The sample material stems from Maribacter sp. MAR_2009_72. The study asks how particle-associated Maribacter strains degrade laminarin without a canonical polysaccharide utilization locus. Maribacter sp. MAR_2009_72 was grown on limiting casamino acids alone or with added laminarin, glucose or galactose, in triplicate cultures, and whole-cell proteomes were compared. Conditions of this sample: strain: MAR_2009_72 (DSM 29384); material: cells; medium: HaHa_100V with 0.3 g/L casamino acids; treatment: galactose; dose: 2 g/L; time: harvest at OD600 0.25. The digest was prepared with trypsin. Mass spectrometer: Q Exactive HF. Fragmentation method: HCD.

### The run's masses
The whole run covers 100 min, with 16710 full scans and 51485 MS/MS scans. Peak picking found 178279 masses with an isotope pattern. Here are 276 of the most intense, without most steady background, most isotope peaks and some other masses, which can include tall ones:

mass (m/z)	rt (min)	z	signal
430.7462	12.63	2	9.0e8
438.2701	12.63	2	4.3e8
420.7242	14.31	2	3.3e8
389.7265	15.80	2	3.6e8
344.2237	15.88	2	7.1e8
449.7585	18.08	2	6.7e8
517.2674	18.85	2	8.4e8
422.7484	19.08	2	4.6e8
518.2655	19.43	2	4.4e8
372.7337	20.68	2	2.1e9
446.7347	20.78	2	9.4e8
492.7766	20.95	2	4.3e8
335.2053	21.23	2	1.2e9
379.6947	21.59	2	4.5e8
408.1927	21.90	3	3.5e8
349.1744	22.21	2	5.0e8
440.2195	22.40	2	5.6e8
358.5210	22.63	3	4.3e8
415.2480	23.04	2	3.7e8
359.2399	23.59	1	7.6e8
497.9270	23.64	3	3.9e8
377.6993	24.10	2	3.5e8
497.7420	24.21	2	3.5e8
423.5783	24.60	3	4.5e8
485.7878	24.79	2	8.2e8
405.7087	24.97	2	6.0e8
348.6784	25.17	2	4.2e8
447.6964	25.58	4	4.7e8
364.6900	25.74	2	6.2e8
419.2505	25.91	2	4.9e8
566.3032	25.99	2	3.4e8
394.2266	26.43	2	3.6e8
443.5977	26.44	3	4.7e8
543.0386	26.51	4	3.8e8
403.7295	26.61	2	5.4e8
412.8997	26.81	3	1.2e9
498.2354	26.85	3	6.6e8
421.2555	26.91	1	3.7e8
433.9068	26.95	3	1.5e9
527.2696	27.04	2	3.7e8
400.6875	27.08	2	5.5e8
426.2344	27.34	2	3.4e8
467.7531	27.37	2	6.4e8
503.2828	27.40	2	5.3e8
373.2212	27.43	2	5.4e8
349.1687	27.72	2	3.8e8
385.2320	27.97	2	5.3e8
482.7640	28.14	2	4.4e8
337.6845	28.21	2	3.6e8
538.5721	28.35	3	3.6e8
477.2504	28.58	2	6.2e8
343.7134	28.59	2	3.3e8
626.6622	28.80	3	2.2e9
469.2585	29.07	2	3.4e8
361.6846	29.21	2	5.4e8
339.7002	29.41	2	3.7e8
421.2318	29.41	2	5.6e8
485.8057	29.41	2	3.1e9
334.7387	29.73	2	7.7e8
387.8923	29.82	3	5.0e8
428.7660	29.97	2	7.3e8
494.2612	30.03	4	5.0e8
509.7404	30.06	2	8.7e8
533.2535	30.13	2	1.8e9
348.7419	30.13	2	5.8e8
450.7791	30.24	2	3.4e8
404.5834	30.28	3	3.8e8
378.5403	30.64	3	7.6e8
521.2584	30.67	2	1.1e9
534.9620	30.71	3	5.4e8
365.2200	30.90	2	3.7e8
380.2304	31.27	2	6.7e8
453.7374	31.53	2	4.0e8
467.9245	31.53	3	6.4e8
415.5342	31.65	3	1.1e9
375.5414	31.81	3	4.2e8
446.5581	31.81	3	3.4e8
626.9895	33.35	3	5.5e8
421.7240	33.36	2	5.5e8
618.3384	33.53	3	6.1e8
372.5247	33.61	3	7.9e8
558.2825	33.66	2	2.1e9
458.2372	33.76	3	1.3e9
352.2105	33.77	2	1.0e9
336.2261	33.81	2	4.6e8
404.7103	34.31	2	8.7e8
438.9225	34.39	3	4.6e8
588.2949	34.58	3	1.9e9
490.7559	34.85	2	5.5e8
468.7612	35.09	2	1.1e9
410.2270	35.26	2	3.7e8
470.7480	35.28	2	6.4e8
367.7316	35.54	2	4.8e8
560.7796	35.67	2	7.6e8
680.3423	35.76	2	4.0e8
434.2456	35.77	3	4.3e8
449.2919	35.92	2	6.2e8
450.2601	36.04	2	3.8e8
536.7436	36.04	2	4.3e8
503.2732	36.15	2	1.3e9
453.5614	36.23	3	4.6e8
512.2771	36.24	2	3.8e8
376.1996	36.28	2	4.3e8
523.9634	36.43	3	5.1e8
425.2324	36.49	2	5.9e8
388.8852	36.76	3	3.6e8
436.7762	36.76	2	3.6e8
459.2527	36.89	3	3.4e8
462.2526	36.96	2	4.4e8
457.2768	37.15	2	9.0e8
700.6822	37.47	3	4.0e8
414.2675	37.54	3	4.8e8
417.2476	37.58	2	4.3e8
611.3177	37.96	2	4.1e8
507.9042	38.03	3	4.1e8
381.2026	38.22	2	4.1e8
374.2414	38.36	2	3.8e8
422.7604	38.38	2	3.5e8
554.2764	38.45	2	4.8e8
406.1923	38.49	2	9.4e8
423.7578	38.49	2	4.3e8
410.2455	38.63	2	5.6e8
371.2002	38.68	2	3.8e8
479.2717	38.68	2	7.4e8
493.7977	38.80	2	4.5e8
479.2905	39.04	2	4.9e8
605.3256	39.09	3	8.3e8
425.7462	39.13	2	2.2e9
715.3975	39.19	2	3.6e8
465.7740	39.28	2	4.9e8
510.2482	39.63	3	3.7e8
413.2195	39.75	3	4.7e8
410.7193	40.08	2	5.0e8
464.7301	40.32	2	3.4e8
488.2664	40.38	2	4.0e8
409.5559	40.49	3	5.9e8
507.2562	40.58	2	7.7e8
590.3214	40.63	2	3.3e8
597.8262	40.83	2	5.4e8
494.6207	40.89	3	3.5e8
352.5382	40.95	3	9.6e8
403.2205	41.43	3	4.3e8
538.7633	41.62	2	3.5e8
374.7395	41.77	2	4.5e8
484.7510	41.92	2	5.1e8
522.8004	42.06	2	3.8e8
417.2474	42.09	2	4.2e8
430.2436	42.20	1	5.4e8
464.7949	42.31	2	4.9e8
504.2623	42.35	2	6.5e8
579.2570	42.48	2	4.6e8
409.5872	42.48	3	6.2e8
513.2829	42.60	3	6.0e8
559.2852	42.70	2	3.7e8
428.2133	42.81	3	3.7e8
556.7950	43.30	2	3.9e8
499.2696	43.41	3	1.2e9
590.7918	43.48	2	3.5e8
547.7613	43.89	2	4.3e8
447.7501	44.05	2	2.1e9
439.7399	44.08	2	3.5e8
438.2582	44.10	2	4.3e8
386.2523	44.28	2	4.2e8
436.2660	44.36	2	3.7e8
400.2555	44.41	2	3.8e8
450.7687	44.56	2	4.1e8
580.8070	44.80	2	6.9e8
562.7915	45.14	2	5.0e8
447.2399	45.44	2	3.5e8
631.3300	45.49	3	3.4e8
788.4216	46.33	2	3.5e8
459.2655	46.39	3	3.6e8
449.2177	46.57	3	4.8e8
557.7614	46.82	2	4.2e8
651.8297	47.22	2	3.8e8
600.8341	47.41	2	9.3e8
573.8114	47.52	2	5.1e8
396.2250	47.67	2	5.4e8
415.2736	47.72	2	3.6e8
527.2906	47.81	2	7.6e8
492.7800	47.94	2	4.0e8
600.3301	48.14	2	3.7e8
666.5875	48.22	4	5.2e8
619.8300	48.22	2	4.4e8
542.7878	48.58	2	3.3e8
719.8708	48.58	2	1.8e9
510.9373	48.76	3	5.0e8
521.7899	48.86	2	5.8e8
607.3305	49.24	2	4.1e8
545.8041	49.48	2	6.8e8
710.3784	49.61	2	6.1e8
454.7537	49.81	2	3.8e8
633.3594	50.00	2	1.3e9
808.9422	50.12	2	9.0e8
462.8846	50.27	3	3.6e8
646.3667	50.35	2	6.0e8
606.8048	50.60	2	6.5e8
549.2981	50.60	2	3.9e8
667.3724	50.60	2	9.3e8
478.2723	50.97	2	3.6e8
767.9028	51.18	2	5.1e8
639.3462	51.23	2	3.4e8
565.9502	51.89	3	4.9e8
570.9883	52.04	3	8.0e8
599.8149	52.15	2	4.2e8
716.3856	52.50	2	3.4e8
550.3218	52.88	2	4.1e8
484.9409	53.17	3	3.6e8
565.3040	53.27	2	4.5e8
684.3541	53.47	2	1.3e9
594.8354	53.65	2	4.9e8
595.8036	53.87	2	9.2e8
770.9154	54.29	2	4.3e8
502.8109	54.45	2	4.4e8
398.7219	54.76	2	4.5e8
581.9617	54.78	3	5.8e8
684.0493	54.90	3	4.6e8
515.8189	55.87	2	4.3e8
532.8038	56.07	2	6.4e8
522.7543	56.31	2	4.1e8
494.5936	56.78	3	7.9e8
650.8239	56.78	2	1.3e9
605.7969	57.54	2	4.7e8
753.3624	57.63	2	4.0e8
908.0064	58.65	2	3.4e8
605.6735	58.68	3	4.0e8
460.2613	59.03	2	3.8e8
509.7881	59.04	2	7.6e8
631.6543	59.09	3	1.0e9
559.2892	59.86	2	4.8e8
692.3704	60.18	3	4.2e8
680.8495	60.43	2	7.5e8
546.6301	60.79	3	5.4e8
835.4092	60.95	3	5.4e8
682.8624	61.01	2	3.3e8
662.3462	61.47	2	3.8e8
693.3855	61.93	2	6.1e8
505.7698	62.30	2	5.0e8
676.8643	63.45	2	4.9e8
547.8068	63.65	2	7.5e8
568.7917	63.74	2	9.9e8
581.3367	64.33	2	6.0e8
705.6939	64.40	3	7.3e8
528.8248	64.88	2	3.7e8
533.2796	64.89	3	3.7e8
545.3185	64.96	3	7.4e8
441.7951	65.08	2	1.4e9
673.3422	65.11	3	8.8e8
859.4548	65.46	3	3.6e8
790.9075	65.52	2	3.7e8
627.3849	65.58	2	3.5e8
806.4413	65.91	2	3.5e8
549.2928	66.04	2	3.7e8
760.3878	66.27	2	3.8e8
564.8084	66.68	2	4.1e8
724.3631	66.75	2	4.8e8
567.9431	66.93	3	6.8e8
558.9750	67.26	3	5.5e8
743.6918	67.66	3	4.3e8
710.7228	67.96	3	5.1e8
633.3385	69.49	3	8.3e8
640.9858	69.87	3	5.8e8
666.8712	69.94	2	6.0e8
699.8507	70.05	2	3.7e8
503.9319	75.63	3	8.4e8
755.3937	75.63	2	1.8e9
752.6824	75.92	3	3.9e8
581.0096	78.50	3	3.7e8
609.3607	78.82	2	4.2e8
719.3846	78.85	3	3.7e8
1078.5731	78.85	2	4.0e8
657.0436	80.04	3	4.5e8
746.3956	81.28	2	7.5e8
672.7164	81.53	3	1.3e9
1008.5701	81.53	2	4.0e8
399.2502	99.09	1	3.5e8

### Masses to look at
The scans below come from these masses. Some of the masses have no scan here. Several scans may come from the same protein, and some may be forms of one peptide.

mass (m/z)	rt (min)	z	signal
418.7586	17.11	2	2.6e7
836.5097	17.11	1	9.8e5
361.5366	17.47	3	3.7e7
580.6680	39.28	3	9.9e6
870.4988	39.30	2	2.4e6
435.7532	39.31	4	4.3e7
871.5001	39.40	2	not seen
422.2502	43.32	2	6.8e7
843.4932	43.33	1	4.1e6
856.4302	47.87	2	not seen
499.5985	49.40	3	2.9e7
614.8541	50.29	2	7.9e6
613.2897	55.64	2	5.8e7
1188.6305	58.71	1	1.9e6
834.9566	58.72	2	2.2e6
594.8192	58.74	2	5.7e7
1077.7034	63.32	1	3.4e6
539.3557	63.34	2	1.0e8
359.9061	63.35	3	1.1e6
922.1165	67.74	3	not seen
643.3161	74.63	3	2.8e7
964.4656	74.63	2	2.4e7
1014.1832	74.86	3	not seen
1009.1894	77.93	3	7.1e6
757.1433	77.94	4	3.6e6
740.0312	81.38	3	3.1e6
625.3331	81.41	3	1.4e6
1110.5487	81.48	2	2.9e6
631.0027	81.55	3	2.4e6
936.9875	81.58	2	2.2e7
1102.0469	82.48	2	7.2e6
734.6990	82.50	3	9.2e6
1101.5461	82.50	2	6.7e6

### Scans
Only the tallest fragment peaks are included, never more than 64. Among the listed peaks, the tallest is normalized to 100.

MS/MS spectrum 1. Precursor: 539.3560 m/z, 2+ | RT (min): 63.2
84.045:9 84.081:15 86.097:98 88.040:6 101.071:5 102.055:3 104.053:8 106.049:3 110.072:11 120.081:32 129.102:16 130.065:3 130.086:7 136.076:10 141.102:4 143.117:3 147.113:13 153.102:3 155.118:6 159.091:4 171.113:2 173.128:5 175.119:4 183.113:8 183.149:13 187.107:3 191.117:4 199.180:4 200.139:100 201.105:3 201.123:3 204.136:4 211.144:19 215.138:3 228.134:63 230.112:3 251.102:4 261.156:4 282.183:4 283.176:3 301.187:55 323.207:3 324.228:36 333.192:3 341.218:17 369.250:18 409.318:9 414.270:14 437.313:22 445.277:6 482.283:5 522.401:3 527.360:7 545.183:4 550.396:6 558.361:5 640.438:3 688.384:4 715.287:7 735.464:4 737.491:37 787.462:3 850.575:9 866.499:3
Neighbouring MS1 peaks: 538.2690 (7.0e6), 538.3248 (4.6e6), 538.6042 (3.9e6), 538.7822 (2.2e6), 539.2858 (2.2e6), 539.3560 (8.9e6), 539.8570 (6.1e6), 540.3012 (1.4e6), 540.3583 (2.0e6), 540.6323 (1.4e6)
Peak labels: {"147.113": "y1", "204.136": "y2", "301.187": "y3", "414.270": "y4", "527.360": "y5", "640.438": "y6", "737.491": "y7", "369.250": "y7++", "850.575": "y8", "228.134": "b2", "341.218": "b3", "129.102": "y1-H2O", "130.086": "y1-NH3", "187.107": "y2-NH3", "283.176": "y3-H2O", "323.207": "b3-H2O", "200.139": "a2", "183.149": "internal-LP-CO", "211.144": "internal-LP", "324.228": "internal-ILP", "437.313": "internal-ILPI", "84.081": "immonium K-NH3", "86.097": "immonium L/I"}
Top hit: NILPIILPGK (confidence 0.99)

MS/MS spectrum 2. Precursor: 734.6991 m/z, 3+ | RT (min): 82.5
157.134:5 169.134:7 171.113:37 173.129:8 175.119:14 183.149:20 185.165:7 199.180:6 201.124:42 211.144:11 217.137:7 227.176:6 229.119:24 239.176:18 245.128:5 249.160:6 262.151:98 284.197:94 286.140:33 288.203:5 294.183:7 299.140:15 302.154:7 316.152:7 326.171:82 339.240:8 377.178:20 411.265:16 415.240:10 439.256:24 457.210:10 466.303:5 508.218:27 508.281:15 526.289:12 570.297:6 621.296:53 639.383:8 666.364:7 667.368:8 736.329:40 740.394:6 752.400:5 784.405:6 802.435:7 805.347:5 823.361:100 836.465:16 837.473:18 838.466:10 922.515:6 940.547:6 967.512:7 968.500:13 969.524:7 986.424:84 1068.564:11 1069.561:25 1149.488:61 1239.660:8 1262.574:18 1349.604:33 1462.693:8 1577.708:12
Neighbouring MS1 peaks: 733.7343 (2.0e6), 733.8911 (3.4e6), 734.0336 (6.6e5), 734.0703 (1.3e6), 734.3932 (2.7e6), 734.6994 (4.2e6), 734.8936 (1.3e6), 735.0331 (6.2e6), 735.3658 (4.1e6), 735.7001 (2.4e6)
Peak labels: {"175.119": "y1", "262.151": "y2", "377.178": "y3", "508.218": "y4", "736.329": "y6", "823.361": "y7", "986.424": "y8", "1149.488": "y9", "1262.574": "y10", "1349.604": "y11", "1462.693": "y12", "1577.708": "y13", "171.113": "b2", "284.197": "b3", "415.240": "b4", "740.394": "b7", "805.347": "y7-H2O", "922.515": "b9-H2O", "173.129": "internal-IS-CO", "183.149": "internal-PL-CO", "199.180": "internal-LL-CO", "201.124": "internal-IS", "211.144": "internal-PL", "227.176": "internal-LL", "316.152": "internal-DIS", "326.171": "internal-PLD", "439.256": "internal-PLDI", "457.210": "internal-MPLD", "526.289": "internal-PLDIS"}
Top hit: GLLMPLDISLYYSDLMDSR (confidence 0.99)
Another precursor seems to contribute: DLGLTMGIMQLFK, 2+, precursor 733.89. Ions: b2 229.119, b3 286.140, y2 294.183, y5 666.364, y7 836.465, y8 967.512, y9 1068.564

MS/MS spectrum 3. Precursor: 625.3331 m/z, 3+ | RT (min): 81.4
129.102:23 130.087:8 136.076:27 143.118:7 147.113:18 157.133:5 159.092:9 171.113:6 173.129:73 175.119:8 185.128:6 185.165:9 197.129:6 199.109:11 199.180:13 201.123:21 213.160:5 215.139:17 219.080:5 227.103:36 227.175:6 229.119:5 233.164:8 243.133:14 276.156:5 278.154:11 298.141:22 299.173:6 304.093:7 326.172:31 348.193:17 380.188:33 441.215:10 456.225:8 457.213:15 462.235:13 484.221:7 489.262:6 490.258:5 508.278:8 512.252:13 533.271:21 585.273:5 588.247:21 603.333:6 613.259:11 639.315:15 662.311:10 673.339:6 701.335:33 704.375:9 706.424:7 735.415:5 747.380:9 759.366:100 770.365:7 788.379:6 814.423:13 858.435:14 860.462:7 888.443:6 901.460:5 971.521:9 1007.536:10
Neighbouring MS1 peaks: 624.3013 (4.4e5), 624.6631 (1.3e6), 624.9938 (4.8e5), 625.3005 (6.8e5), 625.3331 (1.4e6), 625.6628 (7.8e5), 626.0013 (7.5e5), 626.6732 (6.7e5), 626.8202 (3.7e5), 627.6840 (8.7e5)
Peak labels: {"147.113": "y1", "276.156": "y2", "462.235": "y3", "533.271": "y4", "662.311": "y5", "759.366": "y6", "380.188": "y6++", "858.435": "y7", "971.521": "y8", "201.123": "b2", "901.460": "b8", "129.102": "y1-H2O", "130.087": "y1-NH3", "508.278": "b5-H2O", "639.315": "b6-H2O", "770.365": "b7-H2O", "173.129": "a2", "185.165": "internal-LV-CO", "197.129": "internal-VP", "199.109": "internal-PE-CO", "199.180": "internal-IL-CO", "213.160": "internal-LV", "227.103": "internal-PE", "227.175": "internal-IL", "229.119": "internal-EV", "298.141": "internal-PEA", "326.172": "internal-PEV", "457.213": "internal-PEVM", "484.221": "internal-PEAW", "613.259": "internal-PEAWE", "701.335": "internal-PEVMMI", "159.092": "immonium W"}
Top hit: SLPEVMMILVPEAWEK with an M+2 precursor (confidence 0.99)

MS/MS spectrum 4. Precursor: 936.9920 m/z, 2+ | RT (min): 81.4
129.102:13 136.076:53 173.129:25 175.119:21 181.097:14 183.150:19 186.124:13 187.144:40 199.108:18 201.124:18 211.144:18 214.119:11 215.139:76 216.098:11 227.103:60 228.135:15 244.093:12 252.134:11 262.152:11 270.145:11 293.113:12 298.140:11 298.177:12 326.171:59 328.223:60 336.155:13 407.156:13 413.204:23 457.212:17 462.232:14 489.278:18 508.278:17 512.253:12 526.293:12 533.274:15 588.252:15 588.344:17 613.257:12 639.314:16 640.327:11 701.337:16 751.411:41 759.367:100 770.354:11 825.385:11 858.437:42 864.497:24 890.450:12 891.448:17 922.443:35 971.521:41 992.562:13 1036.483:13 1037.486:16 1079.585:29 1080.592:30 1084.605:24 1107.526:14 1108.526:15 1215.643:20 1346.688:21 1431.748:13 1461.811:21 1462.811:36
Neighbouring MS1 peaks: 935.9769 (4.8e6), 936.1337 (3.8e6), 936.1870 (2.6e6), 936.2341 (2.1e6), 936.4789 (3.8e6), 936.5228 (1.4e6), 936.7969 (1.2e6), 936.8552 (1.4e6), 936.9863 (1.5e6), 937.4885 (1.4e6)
Peak labels: {"462.232": "y3", "533.274": "y4", "759.367": "y6", "858.437": "y7", "971.521": "y8", "1084.605": "y9", "1215.643": "y10", "1346.688": "y11", "201.124": "b2", "298.177": "b3", "526.293": "b5", "129.102": "y1-H2O", "508.278": "b5-H2O", "639.314": "b6-H2O", "770.354": "b7-H2O", "173.129": "a2", "298.140": "internal-PEA", "326.171": "internal-PEV", "457.212": "internal-PEVM", "588.252": "internal-PEVMM", "701.337": "internal-PEVMMI"}
Top hit: SLPEVMMILVPEAWEK with an M+1 precursor (confidence 0.99)

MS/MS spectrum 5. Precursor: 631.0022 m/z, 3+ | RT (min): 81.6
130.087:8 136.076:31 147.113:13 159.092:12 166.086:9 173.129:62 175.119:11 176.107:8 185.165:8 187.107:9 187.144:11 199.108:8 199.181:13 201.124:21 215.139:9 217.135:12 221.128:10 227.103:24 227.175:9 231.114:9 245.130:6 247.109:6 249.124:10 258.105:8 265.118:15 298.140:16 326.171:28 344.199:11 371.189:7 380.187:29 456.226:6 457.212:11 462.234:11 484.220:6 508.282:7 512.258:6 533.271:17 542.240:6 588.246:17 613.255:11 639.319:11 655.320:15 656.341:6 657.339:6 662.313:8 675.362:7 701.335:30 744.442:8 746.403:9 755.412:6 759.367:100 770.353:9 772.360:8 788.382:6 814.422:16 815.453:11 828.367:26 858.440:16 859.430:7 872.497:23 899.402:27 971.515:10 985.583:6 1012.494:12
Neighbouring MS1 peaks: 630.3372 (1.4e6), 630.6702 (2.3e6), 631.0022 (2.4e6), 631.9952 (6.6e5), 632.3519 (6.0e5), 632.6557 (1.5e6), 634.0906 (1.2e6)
Peak labels: {"147.113": "y1", "462.234": "y3", "533.271": "y4", "662.313": "y5", "759.367": "y6", "380.187": "y6++", "858.440": "y7", "971.515": "y8", "201.124": "b2", "130.087": "y1-NH3", "639.319": "b6-H2O", "173.129": "a2", "298.140": "internal-PEA", "326.171": "internal-PEV", "457.212": "internal-PEVM", "484.220": "internal-PEAW", "159.092": "immonium W"}
Top hit: SLPEVMM[Oxidation]ILVPEAWEK with an M+3 precursor (confidence 0.75) / SLPEVM[Oxidation]MILVPEAWEK with an M+3 precursor (confidence 0.15)
Too few site-determining ions to place the modification firmly.

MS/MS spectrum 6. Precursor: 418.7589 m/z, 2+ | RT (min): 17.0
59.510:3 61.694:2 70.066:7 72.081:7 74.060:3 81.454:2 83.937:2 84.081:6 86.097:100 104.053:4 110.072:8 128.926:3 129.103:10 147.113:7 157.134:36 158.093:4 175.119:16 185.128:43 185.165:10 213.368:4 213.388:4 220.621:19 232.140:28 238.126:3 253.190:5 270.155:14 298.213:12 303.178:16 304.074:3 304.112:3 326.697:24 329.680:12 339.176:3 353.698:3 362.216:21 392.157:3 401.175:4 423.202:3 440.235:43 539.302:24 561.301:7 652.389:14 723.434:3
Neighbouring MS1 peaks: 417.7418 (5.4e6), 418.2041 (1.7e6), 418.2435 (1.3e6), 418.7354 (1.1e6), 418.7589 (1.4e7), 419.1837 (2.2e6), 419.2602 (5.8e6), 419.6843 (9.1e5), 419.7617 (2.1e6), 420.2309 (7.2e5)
Peak labels: {"175.119": "y1", "303.178": "y2", "440.235": "y3", "539.302": "y4", "270.155": "y4++", "652.389": "y5", "326.697": "y5++", "362.216": "y6++", "185.128": "b2", "298.213": "b3", "158.093": "y1-NH3", "353.698": "y6-NH3++", "157.134": "a2", "72.081": "immonium V", "86.097": "immonium L/I", "110.072": "immonium H"}
Top hit: LALVHQR (confidence 0.99)

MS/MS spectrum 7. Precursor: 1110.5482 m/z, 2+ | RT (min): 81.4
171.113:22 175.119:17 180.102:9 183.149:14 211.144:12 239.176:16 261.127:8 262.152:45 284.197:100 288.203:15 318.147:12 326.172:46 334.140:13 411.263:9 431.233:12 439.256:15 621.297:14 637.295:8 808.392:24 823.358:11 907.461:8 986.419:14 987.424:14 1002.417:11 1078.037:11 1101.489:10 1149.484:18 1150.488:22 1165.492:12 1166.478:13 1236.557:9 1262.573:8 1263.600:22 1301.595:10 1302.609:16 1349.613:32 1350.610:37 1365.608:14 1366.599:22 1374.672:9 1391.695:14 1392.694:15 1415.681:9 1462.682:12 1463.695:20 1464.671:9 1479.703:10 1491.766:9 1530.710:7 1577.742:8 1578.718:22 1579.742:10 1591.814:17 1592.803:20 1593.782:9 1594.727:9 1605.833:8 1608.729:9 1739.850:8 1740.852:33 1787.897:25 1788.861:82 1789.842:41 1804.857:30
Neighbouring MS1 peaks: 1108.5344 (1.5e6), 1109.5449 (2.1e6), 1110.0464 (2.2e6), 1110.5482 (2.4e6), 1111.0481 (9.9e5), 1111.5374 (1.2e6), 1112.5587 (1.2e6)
Peak labels: {"175.119": "y1", "262.152": "y2", "621.297": "y5", "823.358": "y7", "986.419": "y8", "1149.484": "y9", "1262.573": "y10", "1349.613": "y11", "1462.682": "y12", "1577.742": "y13", "171.113": "b2", "284.197": "b3", "431.233": "b4", "1579.742": "b14-H2O", "326.172": "internal-PLD", "439.256": "internal-PLDI", "987.424": "y8 13C", "1150.488": "y9 13C", "1350.610": "y11 13C", "1463.695": "y12 13C"}
Top hit: GLLM[Oxidation]PLDISLYYSDLMDSR with an M+2 precursor (confidence 0.99)

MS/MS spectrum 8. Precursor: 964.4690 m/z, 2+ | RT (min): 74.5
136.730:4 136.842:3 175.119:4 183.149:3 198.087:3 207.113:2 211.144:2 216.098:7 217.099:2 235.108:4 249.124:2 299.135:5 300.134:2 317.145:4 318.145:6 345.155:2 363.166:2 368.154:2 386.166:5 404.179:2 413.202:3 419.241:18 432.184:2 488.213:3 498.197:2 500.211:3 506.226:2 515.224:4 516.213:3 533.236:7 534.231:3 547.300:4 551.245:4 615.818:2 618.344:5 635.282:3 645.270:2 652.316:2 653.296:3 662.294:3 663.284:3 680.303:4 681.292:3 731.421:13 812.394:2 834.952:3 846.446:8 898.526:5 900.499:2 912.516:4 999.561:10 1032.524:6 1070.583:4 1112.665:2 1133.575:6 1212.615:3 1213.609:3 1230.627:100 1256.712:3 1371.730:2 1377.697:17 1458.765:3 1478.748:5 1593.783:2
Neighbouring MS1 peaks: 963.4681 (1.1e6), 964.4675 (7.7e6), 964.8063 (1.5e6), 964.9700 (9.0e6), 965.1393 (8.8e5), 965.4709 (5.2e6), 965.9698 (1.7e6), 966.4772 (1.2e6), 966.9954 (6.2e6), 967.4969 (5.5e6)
Peak labels: {"175.119": "y1", "419.241": "y3", "547.300": "y4", "731.421": "y6", "846.446": "y7", "1032.524": "y8", "1133.575": "y9", "1230.627": "y10", "615.818": "y10++", "1377.697": "y11", "1478.748": "y12", "235.108": "b2", "551.245": "b5", "1212.615": "y10-H2O", "1213.609": "y10-NH3", "217.099": "b2-H2O", "318.145": "b3-H2O", "432.184": "b4-H2O", "533.236": "b5-H2O", "680.303": "b6-H2O", "681.292": "b6-NH3", "207.113": "a2", "198.087": "internal-TN-H2O", "216.098": "internal-TN", "249.124": "internal-TF", "299.135": "internal-TNT-H2O", "317.145": "internal-TNT", "345.155": "internal-NTF-H2O", "363.166": "internal-NTF", "404.179": "internal-STNT", "500.211": "internal-PTWD"}
Top hit: FSTNTFPTWDLAQPFR (confidence 0.99)
Another precursor seems to contribute: AGMPLSDGSITPEDILAIK, 2+, precursor 964.51. Ions: y8 898.526, y12 1256.712, y13 1371.730, y14 1458.765

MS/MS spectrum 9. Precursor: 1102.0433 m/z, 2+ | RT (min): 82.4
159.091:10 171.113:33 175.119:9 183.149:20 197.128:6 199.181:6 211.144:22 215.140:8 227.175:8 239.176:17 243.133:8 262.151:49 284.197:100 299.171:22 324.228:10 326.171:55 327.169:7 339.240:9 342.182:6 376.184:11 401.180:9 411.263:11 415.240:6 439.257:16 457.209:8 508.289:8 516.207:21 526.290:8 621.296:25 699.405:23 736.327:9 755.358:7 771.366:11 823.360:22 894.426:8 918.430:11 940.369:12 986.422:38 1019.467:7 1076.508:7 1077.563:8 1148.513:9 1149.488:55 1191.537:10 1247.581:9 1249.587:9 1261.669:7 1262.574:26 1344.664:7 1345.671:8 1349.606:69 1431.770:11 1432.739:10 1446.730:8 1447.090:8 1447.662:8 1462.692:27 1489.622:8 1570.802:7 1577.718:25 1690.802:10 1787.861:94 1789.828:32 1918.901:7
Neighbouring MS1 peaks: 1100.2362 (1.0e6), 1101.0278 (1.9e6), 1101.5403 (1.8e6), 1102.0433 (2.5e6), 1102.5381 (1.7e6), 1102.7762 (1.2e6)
Peak labels: {"175.119": "y1", "262.151": "y2", "736.327": "y6", "823.360": "y7", "986.422": "y8", "1149.488": "y9", "1262.574": "y10", "1349.606": "y11", "1462.692": "y12", "1577.718": "y13", "1690.802": "y14", "1787.861": "y15", "894.426": "y15++", "1918.901": "y16", "171.113": "b2", "284.197": "b3", "415.240": "b4", "183.149": "internal-PL-CO", "199.181": "internal-LL-CO", "211.144": "internal-PL", "227.175": "internal-LL", "326.171": "internal-PLD", "439.257": "internal-PLDI", "457.209": "internal-MPLD", "526.290": "internal-PLDIS"}
Top hit: GLLMPLDISLYYSDLMDSR with an M+1 precursor (confidence 0.99)

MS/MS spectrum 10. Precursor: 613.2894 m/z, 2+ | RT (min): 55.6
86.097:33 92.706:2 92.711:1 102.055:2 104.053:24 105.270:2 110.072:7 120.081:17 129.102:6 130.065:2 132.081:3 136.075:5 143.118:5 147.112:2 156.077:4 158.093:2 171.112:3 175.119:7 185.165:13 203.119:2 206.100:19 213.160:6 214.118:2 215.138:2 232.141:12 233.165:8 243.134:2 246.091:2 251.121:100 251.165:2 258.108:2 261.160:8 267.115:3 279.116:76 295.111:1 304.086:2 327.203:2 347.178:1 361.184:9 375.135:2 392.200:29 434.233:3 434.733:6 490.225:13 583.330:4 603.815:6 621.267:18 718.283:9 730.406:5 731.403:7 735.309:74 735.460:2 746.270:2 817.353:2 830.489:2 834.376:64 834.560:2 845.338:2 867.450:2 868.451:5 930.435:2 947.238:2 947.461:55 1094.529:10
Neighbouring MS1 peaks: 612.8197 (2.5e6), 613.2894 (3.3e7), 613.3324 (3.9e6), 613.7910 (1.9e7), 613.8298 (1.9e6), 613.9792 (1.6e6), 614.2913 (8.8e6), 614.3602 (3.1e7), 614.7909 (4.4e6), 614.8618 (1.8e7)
Peak labels: {"175.119": "y1", "232.141": "y2", "361.184": "y3", "490.225": "y4", "621.267": "y5", "735.309": "y6", "834.376": "y7", "947.461": "y8", "1094.529": "y9", "279.116": "b2", "392.200": "b3", "158.093": "y1-NH3", "718.283": "y6-NH3", "817.353": "y7-NH3", "930.435": "y8-NH3", "251.121": "a2", "185.165": "internal-LV-CO", "213.160": "internal-LV", "214.118": "internal-VN", "233.165": "internal-FL-CO", "246.091": "internal-NM", "261.160": "internal-FL", "327.203": "internal-LVN", "375.135": "internal-NME", "86.097": "immonium L/I", "102.055": "immonium E", "104.053": "immonium M", "120.081": "immonium F"}
Top hit: MFLVNMEEGR (confidence 0.99)

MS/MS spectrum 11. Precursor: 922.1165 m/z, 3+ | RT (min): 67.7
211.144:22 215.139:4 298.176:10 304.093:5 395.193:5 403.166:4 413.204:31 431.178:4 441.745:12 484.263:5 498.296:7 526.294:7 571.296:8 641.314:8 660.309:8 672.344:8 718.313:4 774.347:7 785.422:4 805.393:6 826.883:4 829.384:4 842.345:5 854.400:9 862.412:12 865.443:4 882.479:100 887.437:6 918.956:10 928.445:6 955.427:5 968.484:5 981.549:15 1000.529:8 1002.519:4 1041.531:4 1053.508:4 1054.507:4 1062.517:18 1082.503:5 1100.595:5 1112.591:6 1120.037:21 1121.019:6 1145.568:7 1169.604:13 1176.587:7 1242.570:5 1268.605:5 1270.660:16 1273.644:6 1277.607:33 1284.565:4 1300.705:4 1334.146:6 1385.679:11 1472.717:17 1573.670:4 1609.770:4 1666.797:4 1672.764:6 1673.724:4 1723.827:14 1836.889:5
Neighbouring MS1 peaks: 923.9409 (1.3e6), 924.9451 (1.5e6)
Peak labels: {"1053.508": "y9", "1054.507": "y18++", "1120.037": "y19++", "298.176": "b3", "526.294": "b5", "887.437": "b8", "1000.529": "b9", "968.484": "b17-H2O++", "498.296": "a5"}
Top hit: SLPEVMMVLVPEAWEKNTEM[Oxidation]SEAK (confidence 0.55) / something else (confidence 0.45)

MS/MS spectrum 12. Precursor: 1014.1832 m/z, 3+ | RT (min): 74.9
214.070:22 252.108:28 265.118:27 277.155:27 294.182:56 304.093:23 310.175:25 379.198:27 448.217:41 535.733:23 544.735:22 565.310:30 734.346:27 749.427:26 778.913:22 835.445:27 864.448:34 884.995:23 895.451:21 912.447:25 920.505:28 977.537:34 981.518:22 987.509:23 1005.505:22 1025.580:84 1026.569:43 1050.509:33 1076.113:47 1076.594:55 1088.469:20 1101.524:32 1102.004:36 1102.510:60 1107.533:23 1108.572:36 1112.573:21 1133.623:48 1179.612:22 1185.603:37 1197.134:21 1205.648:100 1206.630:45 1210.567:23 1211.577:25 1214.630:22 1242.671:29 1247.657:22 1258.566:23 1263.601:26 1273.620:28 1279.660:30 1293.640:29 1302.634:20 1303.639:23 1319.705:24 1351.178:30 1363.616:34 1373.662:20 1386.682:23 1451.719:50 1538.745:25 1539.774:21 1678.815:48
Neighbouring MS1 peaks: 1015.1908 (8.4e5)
Peak labels: {"294.182": "y2", "734.346": "y5", "778.913": "y12++", "835.445": "y13++", "884.995": "y14++", "920.505": "y15++", "1025.580": "y17++", "1076.113": "y18++", "1133.623": "y19++", "1205.648": "y21++", "1351.178": "y24++", "1088.469": "b11", "277.155": "y2-NH3", "1539.774": "y12-NH3", "1197.134": "y21-NH3++", "379.198": "b4-H2O"}
Top hit: EPIGSM[Oxidation]GSDTPIAVLSQRPQLIYNYFK (confidence 0.90)

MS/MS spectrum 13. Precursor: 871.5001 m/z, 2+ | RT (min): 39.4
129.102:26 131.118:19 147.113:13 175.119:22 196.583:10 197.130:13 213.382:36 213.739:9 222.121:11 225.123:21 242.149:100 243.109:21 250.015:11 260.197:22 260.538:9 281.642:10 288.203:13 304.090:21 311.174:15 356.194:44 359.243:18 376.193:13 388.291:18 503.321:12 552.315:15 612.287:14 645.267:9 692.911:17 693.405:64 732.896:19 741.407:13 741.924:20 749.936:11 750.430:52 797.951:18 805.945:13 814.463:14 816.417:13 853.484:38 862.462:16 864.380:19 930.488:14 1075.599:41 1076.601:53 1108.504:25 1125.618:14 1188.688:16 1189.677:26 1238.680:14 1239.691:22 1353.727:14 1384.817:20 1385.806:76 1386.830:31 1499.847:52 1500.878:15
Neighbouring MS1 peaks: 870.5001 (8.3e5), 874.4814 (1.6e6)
Peak labels: {"147.113": "y1", "260.197": "y2", "388.291": "y3", "503.321": "y4", "1075.599": "y9", "1188.688": "y10", "1384.817": "y12", "692.911": "y12++", "749.936": "y13++", "242.149": "b2", "356.194": "b3", "552.315": "b5", "129.102": "y1-H2O", "741.407": "y13-NH3++", "225.123": "b2-NH3", "311.174": "internal-NPV", "750.430": "y13++ 13C", "1076.601": "y9 13C"}
Top hit: IQNPVISKEDLDKIK with an M+2 precursor (confidence 0.99)

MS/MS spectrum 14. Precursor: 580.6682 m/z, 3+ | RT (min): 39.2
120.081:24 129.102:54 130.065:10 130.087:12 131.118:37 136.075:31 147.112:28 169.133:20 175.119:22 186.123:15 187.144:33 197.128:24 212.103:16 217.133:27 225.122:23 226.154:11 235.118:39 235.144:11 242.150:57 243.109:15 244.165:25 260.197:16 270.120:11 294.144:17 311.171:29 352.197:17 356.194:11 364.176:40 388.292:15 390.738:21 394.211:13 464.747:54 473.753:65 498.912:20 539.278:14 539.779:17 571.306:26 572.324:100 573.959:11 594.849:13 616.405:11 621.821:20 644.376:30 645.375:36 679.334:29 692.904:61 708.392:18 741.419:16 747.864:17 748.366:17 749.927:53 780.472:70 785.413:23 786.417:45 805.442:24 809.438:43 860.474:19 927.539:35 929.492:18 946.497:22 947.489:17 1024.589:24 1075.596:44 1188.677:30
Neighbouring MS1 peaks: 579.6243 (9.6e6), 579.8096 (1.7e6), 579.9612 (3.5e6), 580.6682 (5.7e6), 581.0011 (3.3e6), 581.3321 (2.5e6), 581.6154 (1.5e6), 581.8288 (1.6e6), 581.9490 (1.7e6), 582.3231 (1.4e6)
Peak labels: {"147.112": "y1", "260.197": "y2", "388.292": "y3", "616.405": "y5", "860.474": "y7", "1075.596": "y9", "1188.677": "y10", "594.849": "y10++", "644.376": "y11++", "692.904": "y12++", "749.927": "y13++", "242.150": "b2", "356.194": "b3", "129.102": "y1-H2O", "130.087": "y1-NH3", "741.419": "y13-NH3++", "805.442": "y14-NH3++", "225.122": "b2-NH3", "311.171": "internal-NPV"}
Top hit: IQNPVISKEDLDKIK (confidence 0.99)

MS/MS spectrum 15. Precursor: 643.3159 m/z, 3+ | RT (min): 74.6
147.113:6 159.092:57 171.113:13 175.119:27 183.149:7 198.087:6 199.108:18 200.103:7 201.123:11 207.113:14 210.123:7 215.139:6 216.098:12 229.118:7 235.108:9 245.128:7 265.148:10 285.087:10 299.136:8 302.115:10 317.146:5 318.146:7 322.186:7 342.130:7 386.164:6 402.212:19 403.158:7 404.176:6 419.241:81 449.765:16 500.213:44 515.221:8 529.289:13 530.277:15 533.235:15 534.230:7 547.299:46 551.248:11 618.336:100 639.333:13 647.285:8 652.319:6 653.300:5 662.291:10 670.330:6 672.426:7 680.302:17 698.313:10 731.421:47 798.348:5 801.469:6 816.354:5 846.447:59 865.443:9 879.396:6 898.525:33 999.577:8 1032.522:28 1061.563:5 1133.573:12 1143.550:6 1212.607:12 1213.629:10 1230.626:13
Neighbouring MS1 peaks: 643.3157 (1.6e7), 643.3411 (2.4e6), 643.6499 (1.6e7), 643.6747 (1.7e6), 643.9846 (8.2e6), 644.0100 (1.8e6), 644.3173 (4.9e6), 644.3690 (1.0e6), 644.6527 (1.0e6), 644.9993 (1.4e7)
Same neutral mass as scan 8, at another charge and at about the same time. Recurring here: that scan's y1, y3, y4, y6, y7, y8, y9 and y10.
Peak labels: {"175.119": "y1", "322.186": "y2", "419.241": "y3", "210.123": "y3++", "547.299": "y4", "618.336": "y5", "731.421": "y6", "846.447": "y7", "1032.522": "y8", "1133.573": "y9", "1230.626": "y10", "235.108": "b2", "551.248": "b5", "698.313": "b6", "402.212": "y3-NH3", "529.289": "y4-H2O", "530.277": "y4-NH3", "1212.607": "y10-H2O", "318.146": "b3-H2O", "533.235": "b5-H2O", "680.302": "b6-H2O", "879.396": "b8-NH3", "207.113": "a2", "171.113": "internal-PT-CO", "198.087": "internal-TN-H2O", "199.108": "internal-PT", "200.103": "internal-AQ", "201.123": "internal-DL-CO", "216.098": "internal-TN", "229.118": "internal-DL", "245.128": "internal-FP", "299.136": "internal-TNT-H2O", "302.115": "internal-WD", "317.146": "internal-TNT", "403.158": "internal-TWD", "404.176": "internal-STNT", "500.213": "internal-PTWD", "159.092": "immonium W"}
Top hit: FSTNTFPTWDLAQPFR (confidence 0.99)
Another precursor seems to contribute: AGMPLSDGSITPEDILAIK, 3+, precursor 643.34. Ions: y1 147.113, y6 672.426, y7 801.469, b9 816.354, y8 898.525, y9 999.577

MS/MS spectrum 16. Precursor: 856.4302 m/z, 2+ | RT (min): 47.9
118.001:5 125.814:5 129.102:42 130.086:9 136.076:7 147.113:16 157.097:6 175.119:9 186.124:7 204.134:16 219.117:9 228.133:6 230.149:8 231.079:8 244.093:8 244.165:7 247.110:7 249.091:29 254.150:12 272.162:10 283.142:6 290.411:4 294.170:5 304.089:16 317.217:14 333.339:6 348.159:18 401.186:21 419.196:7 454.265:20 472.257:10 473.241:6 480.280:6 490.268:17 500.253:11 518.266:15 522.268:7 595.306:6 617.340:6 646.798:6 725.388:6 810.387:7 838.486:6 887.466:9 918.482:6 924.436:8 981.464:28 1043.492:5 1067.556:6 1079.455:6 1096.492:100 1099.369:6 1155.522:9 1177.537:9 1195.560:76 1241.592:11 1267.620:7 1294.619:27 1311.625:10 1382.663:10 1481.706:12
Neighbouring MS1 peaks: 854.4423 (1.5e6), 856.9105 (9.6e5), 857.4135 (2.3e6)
Peak labels: {"147.113": "y1", "204.134": "y2", "317.217": "y3", "480.280": "y4", "595.306": "y5", "810.387": "y7", "924.436": "y8", "981.464": "y9", "1096.492": "y10", "1195.560": "y11", "272.162": "b3", "129.102": "y1-H2O", "130.086": "y1-NH3", "186.124": "y2-H2O", "1079.455": "y10-NH3", "1177.537": "y11-H2O", "254.150": "b3-H2O", "244.165": "a3", "136.076": "immonium Y"}
Top hit: GLTMIVN[Deamidated]GNTNDYLGK with an M+1 precursor (confidence 0.90)

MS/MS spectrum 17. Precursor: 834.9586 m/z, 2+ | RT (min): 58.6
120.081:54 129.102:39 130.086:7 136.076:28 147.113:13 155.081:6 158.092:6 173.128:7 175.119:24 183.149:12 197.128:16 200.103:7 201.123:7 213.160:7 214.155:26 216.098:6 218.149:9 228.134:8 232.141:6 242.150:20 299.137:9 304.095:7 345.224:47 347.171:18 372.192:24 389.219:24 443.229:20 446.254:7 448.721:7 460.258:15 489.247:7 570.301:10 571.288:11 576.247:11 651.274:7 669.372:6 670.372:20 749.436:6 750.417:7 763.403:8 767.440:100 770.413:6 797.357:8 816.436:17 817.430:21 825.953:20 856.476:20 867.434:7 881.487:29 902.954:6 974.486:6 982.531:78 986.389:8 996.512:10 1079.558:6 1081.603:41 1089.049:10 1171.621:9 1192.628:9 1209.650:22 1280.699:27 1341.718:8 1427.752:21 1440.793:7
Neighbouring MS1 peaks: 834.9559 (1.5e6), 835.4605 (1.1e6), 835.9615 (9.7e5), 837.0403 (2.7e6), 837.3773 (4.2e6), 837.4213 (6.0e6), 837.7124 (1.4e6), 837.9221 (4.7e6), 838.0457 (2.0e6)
Peak labels: {"175.119": "y1", "345.224": "y3", "767.440": "y7", "881.487": "y8", "982.531": "y9", "1081.603": "y10", "1280.699": "y12", "1427.752": "y13", "242.150": "b2", "389.219": "b3", "460.258": "b4", "1209.650": "b11", "158.092": "y1-NH3", "749.436": "y7-H2O", "750.417": "y7-NH3", "372.192": "b3-NH3", "443.229": "b4-NH3", "570.301": "b5-H2O", "571.288": "b5-NH3", "669.372": "b6-H2O", "770.413": "b7-H2O", "1079.558": "b10-NH3", "1192.628": "b11-NH3", "214.155": "a2", "825.953": "p-H2O++", "173.128": "internal-VT-CO", "200.103": "internal-AQ", "201.123": "internal-VT", "216.098": "internal-TN", "228.134": "internal-QV", "347.171": "internal-FAQ", "120.081": "immonium F"}
Top hit: QLFAQVTNPPLDGIR (confidence 0.99)
Another precursor seems to contribute: KVVGIESVPEAILDAK, 2+, precursor 834.49. Ions: y1 147.113, y2 218.149, y8 856.476, y11 1171.621, y13 1341.718, y14 1440.793

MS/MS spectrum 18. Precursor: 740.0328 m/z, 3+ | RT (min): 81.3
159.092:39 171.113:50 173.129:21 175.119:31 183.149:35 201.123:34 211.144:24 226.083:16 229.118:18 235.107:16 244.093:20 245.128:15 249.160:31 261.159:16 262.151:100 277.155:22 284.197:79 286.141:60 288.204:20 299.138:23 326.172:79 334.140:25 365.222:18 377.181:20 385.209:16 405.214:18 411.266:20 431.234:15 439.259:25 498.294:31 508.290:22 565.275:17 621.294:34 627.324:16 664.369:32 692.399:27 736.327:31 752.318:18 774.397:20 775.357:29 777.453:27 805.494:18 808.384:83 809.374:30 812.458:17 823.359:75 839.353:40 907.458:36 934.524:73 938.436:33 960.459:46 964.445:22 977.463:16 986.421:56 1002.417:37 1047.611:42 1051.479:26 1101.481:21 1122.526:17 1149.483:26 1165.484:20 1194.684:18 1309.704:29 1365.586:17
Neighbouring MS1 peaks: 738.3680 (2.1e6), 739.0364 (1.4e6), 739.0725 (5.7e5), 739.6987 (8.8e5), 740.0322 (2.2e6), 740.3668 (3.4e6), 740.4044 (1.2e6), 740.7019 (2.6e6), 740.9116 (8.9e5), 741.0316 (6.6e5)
Compared with scan 2, the neutral mass is about 16.00 Da heavier. Recurring here: that scan's b3, y1, y2, y3, y6, y7, y8 and y9. Moved by the same mass: scan 2's b4 to 431.234.
Peak labels: {"175.119": "y1", "262.151": "y2", "377.181": "y3", "621.294": "y5", "736.327": "y6", "823.359": "y7", "986.421": "y8", "1149.483": "y9", "171.113": "b2", "284.197": "b3", "431.234": "b4", "245.128": "y2-NH3", "692.399": "b7-CH4SO", "326.172": "internal-PLD"}
Top hit: GLLM[Oxidation]PLDISLYYSDLMDSR (confidence 0.90) / GLLMPLDISLYYSDLM[Oxidation]DSR (confidence 0.05)
Too few site-determining ions to place the modification firmly.

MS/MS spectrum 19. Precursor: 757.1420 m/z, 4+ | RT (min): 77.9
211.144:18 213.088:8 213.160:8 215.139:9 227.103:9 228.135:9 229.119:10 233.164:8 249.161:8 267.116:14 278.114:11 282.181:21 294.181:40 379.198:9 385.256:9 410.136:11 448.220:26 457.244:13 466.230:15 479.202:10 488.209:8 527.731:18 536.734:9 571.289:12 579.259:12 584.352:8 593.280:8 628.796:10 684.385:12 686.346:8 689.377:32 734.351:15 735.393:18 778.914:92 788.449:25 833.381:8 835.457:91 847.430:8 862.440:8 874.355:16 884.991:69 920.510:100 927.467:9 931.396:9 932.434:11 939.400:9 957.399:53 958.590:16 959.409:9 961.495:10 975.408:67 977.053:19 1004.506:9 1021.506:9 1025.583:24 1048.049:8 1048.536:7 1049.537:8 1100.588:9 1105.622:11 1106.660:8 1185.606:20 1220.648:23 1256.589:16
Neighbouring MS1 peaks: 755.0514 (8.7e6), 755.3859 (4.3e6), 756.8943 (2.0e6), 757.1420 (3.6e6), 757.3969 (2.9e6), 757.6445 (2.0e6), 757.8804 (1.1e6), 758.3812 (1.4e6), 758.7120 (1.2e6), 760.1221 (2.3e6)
Peak labels: {"294.181": "y2", "457.244": "y3", "571.289": "y4", "734.351": "y5", "847.430": "y6", "735.393": "y11++", "778.914": "y12++", "835.457": "y13++", "884.991": "y14++", "920.510": "y15++", "977.053": "y16++", "1025.583": "y17++", "227.103": "b2", "874.355": "b9", "975.408": "b10", "1256.589": "b13", "379.198": "b4-H2O", "466.230": "b5-H2O", "957.399": "b10-H2O", "211.144": "internal-PI", "213.160": "internal-VL", "278.114": "internal-YN", "282.181": "internal-PIA"}
Top hit: EPIGSMGSDTPIAVLSQRPQLIYNYFK with an M+1 precursor (confidence 0.98)

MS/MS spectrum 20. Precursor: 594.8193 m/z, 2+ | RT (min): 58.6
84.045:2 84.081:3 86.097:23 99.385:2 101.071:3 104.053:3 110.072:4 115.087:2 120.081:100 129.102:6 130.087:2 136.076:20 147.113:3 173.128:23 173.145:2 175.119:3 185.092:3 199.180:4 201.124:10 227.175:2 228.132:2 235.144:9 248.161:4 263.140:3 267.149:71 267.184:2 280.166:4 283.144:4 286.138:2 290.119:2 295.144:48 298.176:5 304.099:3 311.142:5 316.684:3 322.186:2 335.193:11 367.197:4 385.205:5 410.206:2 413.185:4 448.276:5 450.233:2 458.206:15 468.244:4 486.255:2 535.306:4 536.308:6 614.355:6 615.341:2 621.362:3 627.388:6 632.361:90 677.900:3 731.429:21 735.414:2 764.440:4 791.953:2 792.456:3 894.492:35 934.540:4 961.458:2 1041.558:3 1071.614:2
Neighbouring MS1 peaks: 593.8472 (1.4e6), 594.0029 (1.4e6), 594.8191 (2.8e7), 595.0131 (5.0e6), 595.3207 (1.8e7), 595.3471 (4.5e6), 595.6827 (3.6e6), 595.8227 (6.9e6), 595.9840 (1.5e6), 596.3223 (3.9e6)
Peak labels: {"147.113": "y1", "248.161": "y2", "335.193": "y3", "448.276": "y4", "535.306": "y5", "632.361": "y6", "316.684": "y6++", "731.429": "y7", "894.492": "y8", "1041.558": "y9", "295.144": "b2", "458.206": "b3", "129.102": "y1-H2O", "130.087": "y1-NH3", "614.355": "y6-H2O", "267.149": "a2", "173.128": "internal-SL-CO", "185.092": "internal-PS", "201.124": "internal-SL", "235.144": "internal-YV-CO", "263.140": "internal-YV", "280.166": "internal-PSL-H2O", "298.176": "internal-PSL", "385.205": "internal-PSLS", "410.206": "internal-FYV", "486.255": "internal-PSLST", "84.081": "immonium K-NH3", "86.097": "immonium L/I", "120.081": "immonium F", "136.076": "immonium Y"}
Top hit: FFYVPSLSTK (confidence 0.99)

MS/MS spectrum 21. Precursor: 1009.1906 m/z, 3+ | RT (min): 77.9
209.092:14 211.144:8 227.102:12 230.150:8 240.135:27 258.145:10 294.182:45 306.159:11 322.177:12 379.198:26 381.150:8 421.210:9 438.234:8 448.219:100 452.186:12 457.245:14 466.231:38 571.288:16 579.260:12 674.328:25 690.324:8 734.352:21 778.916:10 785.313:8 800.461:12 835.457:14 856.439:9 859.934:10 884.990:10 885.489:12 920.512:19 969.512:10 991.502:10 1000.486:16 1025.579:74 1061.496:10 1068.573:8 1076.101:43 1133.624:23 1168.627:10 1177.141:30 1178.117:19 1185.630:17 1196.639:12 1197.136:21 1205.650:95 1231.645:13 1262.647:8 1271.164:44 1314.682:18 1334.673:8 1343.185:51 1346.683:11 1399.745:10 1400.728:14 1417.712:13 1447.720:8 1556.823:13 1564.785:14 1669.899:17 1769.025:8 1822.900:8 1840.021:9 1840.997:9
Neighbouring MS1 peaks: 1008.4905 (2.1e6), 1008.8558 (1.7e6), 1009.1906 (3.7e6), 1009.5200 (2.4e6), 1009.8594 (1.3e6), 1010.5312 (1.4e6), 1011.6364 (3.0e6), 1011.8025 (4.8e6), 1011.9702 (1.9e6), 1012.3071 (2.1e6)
Peak labels: {"294.182": "y2", "457.245": "y3", "571.288": "y4", "734.352": "y5", "1185.630": "y9", "1556.823": "y12", "778.916": "y12++", "1669.899": "y13", "835.457": "y13++", "884.990": "y14++", "1840.021": "y15", "920.512": "y15++", "1025.579": "y17++", "1076.101": "y18++", "1133.624": "y19++", "1177.141": "y20++", "1205.650": "y21++", "1271.164": "y22++", "1314.682": "y23++", "1343.185": "y24++", "1399.745": "y25++", "227.102": "b2", "1196.639": "y21-H2O++", "1197.136": "y21-NH3++", "1262.647": "y22-NH3++", "1334.673": "y24-NH3++", "209.092": "b2-H2O", "322.177": "b3-H2O", "379.198": "b4-H2O", "466.231": "b5-H2O", "1822.900": "b18-NH3", "211.144": "internal-PI", "240.135": "internal-IGS-H2O", "258.145": "internal-IGS", "885.489": "y14++ 13C"}
Top hit: EPIGSMGSDTPIAVLSQRPQLIYNYFK with an M+1 precursor (confidence 0.99)

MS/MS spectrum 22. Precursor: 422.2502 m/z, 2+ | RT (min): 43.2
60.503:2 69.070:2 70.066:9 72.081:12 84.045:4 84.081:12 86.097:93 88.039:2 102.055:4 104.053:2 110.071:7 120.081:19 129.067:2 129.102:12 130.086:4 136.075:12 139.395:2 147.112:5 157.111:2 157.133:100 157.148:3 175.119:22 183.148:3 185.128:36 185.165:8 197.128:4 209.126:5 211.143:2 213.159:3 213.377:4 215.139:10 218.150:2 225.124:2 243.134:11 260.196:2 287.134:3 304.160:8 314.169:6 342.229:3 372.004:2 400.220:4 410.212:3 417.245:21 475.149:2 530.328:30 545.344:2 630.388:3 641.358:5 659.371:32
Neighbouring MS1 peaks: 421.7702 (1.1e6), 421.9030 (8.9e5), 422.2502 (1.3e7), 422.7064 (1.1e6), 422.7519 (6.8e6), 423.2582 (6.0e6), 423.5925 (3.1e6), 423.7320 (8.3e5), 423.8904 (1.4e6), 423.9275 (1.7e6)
Peak labels: {"175.119": "y1", "304.160": "y2", "417.245": "y3", "530.328": "y4", "659.371": "y5", "185.128": "b2", "314.169": "b3", "287.134": "y2-NH3", "400.220": "y3-NH3", "641.358": "y5-H2O", "157.133": "a2", "215.139": "internal-LE-CO", "225.124": "internal-LE-H2O", "243.134": "internal-LE", "84.045": "immonium E-H2O", "86.097": "immonium L/I", "102.055": "immonium E"}
Top hit: ALEILER (confidence 0.95)

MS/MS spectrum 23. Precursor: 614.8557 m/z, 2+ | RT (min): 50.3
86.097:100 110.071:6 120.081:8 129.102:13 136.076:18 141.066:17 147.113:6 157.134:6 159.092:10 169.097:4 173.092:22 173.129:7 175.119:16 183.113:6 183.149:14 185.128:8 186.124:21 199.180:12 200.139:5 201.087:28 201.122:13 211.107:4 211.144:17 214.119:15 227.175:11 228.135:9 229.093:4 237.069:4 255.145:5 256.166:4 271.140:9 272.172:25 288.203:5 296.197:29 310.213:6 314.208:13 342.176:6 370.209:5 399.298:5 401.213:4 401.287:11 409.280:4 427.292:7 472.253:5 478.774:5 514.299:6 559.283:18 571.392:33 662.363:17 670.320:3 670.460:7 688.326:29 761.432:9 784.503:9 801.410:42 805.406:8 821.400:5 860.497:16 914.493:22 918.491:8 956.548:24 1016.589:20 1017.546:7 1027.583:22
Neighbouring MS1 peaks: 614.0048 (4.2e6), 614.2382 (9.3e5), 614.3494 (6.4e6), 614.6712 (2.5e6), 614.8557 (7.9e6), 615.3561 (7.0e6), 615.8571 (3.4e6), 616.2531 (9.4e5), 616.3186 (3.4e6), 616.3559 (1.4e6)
Peak labels: {"175.119": "y1", "272.172": "y2", "401.213": "y3", "472.253": "y4", "559.283": "y5", "688.326": "y6", "801.410": "y7", "914.493": "y8", "1027.583": "y9", "514.299": "y9++", "201.122": "b2", "314.208": "b3", "427.292": "b4", "255.145": "y2-NH3", "271.140": "y5-H2O++", "670.320": "y6-H2O", "183.113": "b2-H2O", "296.197": "b3-H2O", "409.280": "b4-H2O", "173.129": "a2", "399.298": "a4", "173.092": "internal-AE-CO", "199.180": "internal-II-CO", "201.087": "internal-AE", "227.175": "internal-II", "86.097": "immonium L/I"}
Top hit: LSIIIESAEPR with an M+1 precursor (confidence 0.99)

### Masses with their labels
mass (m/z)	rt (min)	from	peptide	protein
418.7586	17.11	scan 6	LALVHQR	Glutamate synthase (Ferredoxin) (A0ABY0TZM4)
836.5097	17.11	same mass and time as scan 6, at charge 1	LALVHQR	Glutamate synthase (Ferredoxin) (A0ABY0TZM4)
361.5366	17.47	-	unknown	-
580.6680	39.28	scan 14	IQNPVISKEDLDKIK	Glutamate synthase (Ferredoxin) (A0ABY0TZM4)
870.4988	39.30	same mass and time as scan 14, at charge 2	IQNPVISKEDLDKIK	Glutamate synthase (Ferredoxin) (A0ABY0TZM4)
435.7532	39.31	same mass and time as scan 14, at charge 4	IQNPVISKEDLDKIK	Glutamate synthase (Ferredoxin) (A0ABY0TZM4)
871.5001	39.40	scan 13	IQNPVISKEDLDKIK with an M+2 precursor	Glutamate synthase (Ferredoxin) (A0ABY0TZM4)
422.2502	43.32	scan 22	ALEILER	Glutamate synthase (Ferredoxin) (A0ABY0TZM4)
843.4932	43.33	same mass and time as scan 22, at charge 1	ALEILER	Glutamate synthase (Ferredoxin) (A0ABY0TZM4)
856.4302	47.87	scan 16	GLTMIVN[Deamidated]GNTNDYLGK with an M+1 precursor	a variant or close relative of Glutamate synthase (Ferredoxin) (A0ABY0TZM4)
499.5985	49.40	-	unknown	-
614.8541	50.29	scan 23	LSIIIESAEPR with an M+1 precursor	a variant or close relative of Glutamate synthase (Ferredoxin) (A0ABY0TZM4)
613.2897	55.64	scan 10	MFLVNMEEGR	Glutamate synthase (Ferredoxin) (A0ABY0TZM4)
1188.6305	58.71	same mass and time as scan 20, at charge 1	FFYVPSLSTK	Glutamate synthase (Ferredoxin) (A0ABY0TZM4)
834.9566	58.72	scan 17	QLFAQVTNPPLDGIR	Glutamate synthase (Ferredoxin) (A0ABY0TZM4)
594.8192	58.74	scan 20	FFYVPSLSTK	Glutamate synthase (Ferredoxin) (A0ABY0TZM4)
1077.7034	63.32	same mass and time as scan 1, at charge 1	NILPIILPGK	Glutamate synthase (Ferredoxin) (A0ABY0TZM4)
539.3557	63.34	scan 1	NILPIILPGK	Glutamate synthase (Ferredoxin) (A0ABY0TZM4)
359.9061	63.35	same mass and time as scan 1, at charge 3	NILPIILPGK	Glutamate synthase (Ferredoxin) (A0ABY0TZM4)
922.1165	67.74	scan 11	SLPEVMMVLVPEAWEKNTEM[Oxidation]SEAK (uncertain)	a variant or close relative of Glutamate synthase (Ferredoxin) (A0ABY0TZM4), if the peptide is right
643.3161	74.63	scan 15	FSTNTFPTWDLAQPFR	Glutamate synthase (Ferredoxin) (A0ABY0TZM4)
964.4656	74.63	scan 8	FSTNTFPTWDLAQPFR	Glutamate synthase (Ferredoxin) (A0ABY0TZM4)
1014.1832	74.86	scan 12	EPIGSM[Oxidation]GSDTPIAVLSQRPQLIYNYFK	Glutamate synthase (Ferredoxin) (A0ABY0TZM4)
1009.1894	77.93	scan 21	EPIGSMGSDTPIAVLSQRPQLIYNYFK with an M+1 precursor	Glutamate synthase (Ferredoxin) (A0ABY0TZM4)
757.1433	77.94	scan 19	EPIGSMGSDTPIAVLSQRPQLIYNYFK with an M+1 precursor	Glutamate synthase (Ferredoxin) (A0ABY0TZM4)
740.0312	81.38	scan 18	GLLM[Oxidation]PLDISLYYSDLMDSR (site uncertain)	Glutamate synthase (Ferredoxin) (A0ABY0TZM4)
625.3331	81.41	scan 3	SLPEVMMILVPEAWEK with an M+2 precursor	Glutamate synthase (Ferredoxin) (A0ABY0TZM4)
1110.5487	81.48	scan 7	GLLM[Oxidation]PLDISLYYSDLMDSR with an M+2 precursor	Glutamate synthase (Ferredoxin) (A0ABY0TZM4)
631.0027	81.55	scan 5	SLPEVMM[Oxidation]ILVPEAWEK with an M+3 precursor (site uncertain)	Glutamate synthase (Ferredoxin) (A0ABY0TZM4)
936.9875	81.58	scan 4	SLPEVMMILVPEAWEK with an M+1 precursor	Glutamate synthase (Ferredoxin) (A0ABY0TZM4)
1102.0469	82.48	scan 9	GLLMPLDISLYYSDLMDSR with an M+1 precursor	Glutamate synthase (Ferredoxin) (A0ABY0TZM4)
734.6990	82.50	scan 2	GLLMPLDISLYYSDLMDSR	Glutamate synthase (Ferredoxin) (A0ABY0TZM4)
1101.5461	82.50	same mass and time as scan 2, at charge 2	GLLMPLDISLYYSDLMDSR	Glutamate synthase (Ferredoxin) (A0ABY0TZM4)

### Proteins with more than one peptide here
- Scans 1, 2, 3, 4, 5, 6, 7, 8, 9, 10, 12, 13, 14, 15, 16, 17, 18, 19, 20, 21, 22 and 23: 13 peptides of Glutamate synthase (Ferredoxin) (SAMN05192545_0229, A0ABY0TZM4, Maribacter dokdonensis) or of its close relatives. Scan 11 may belong here too.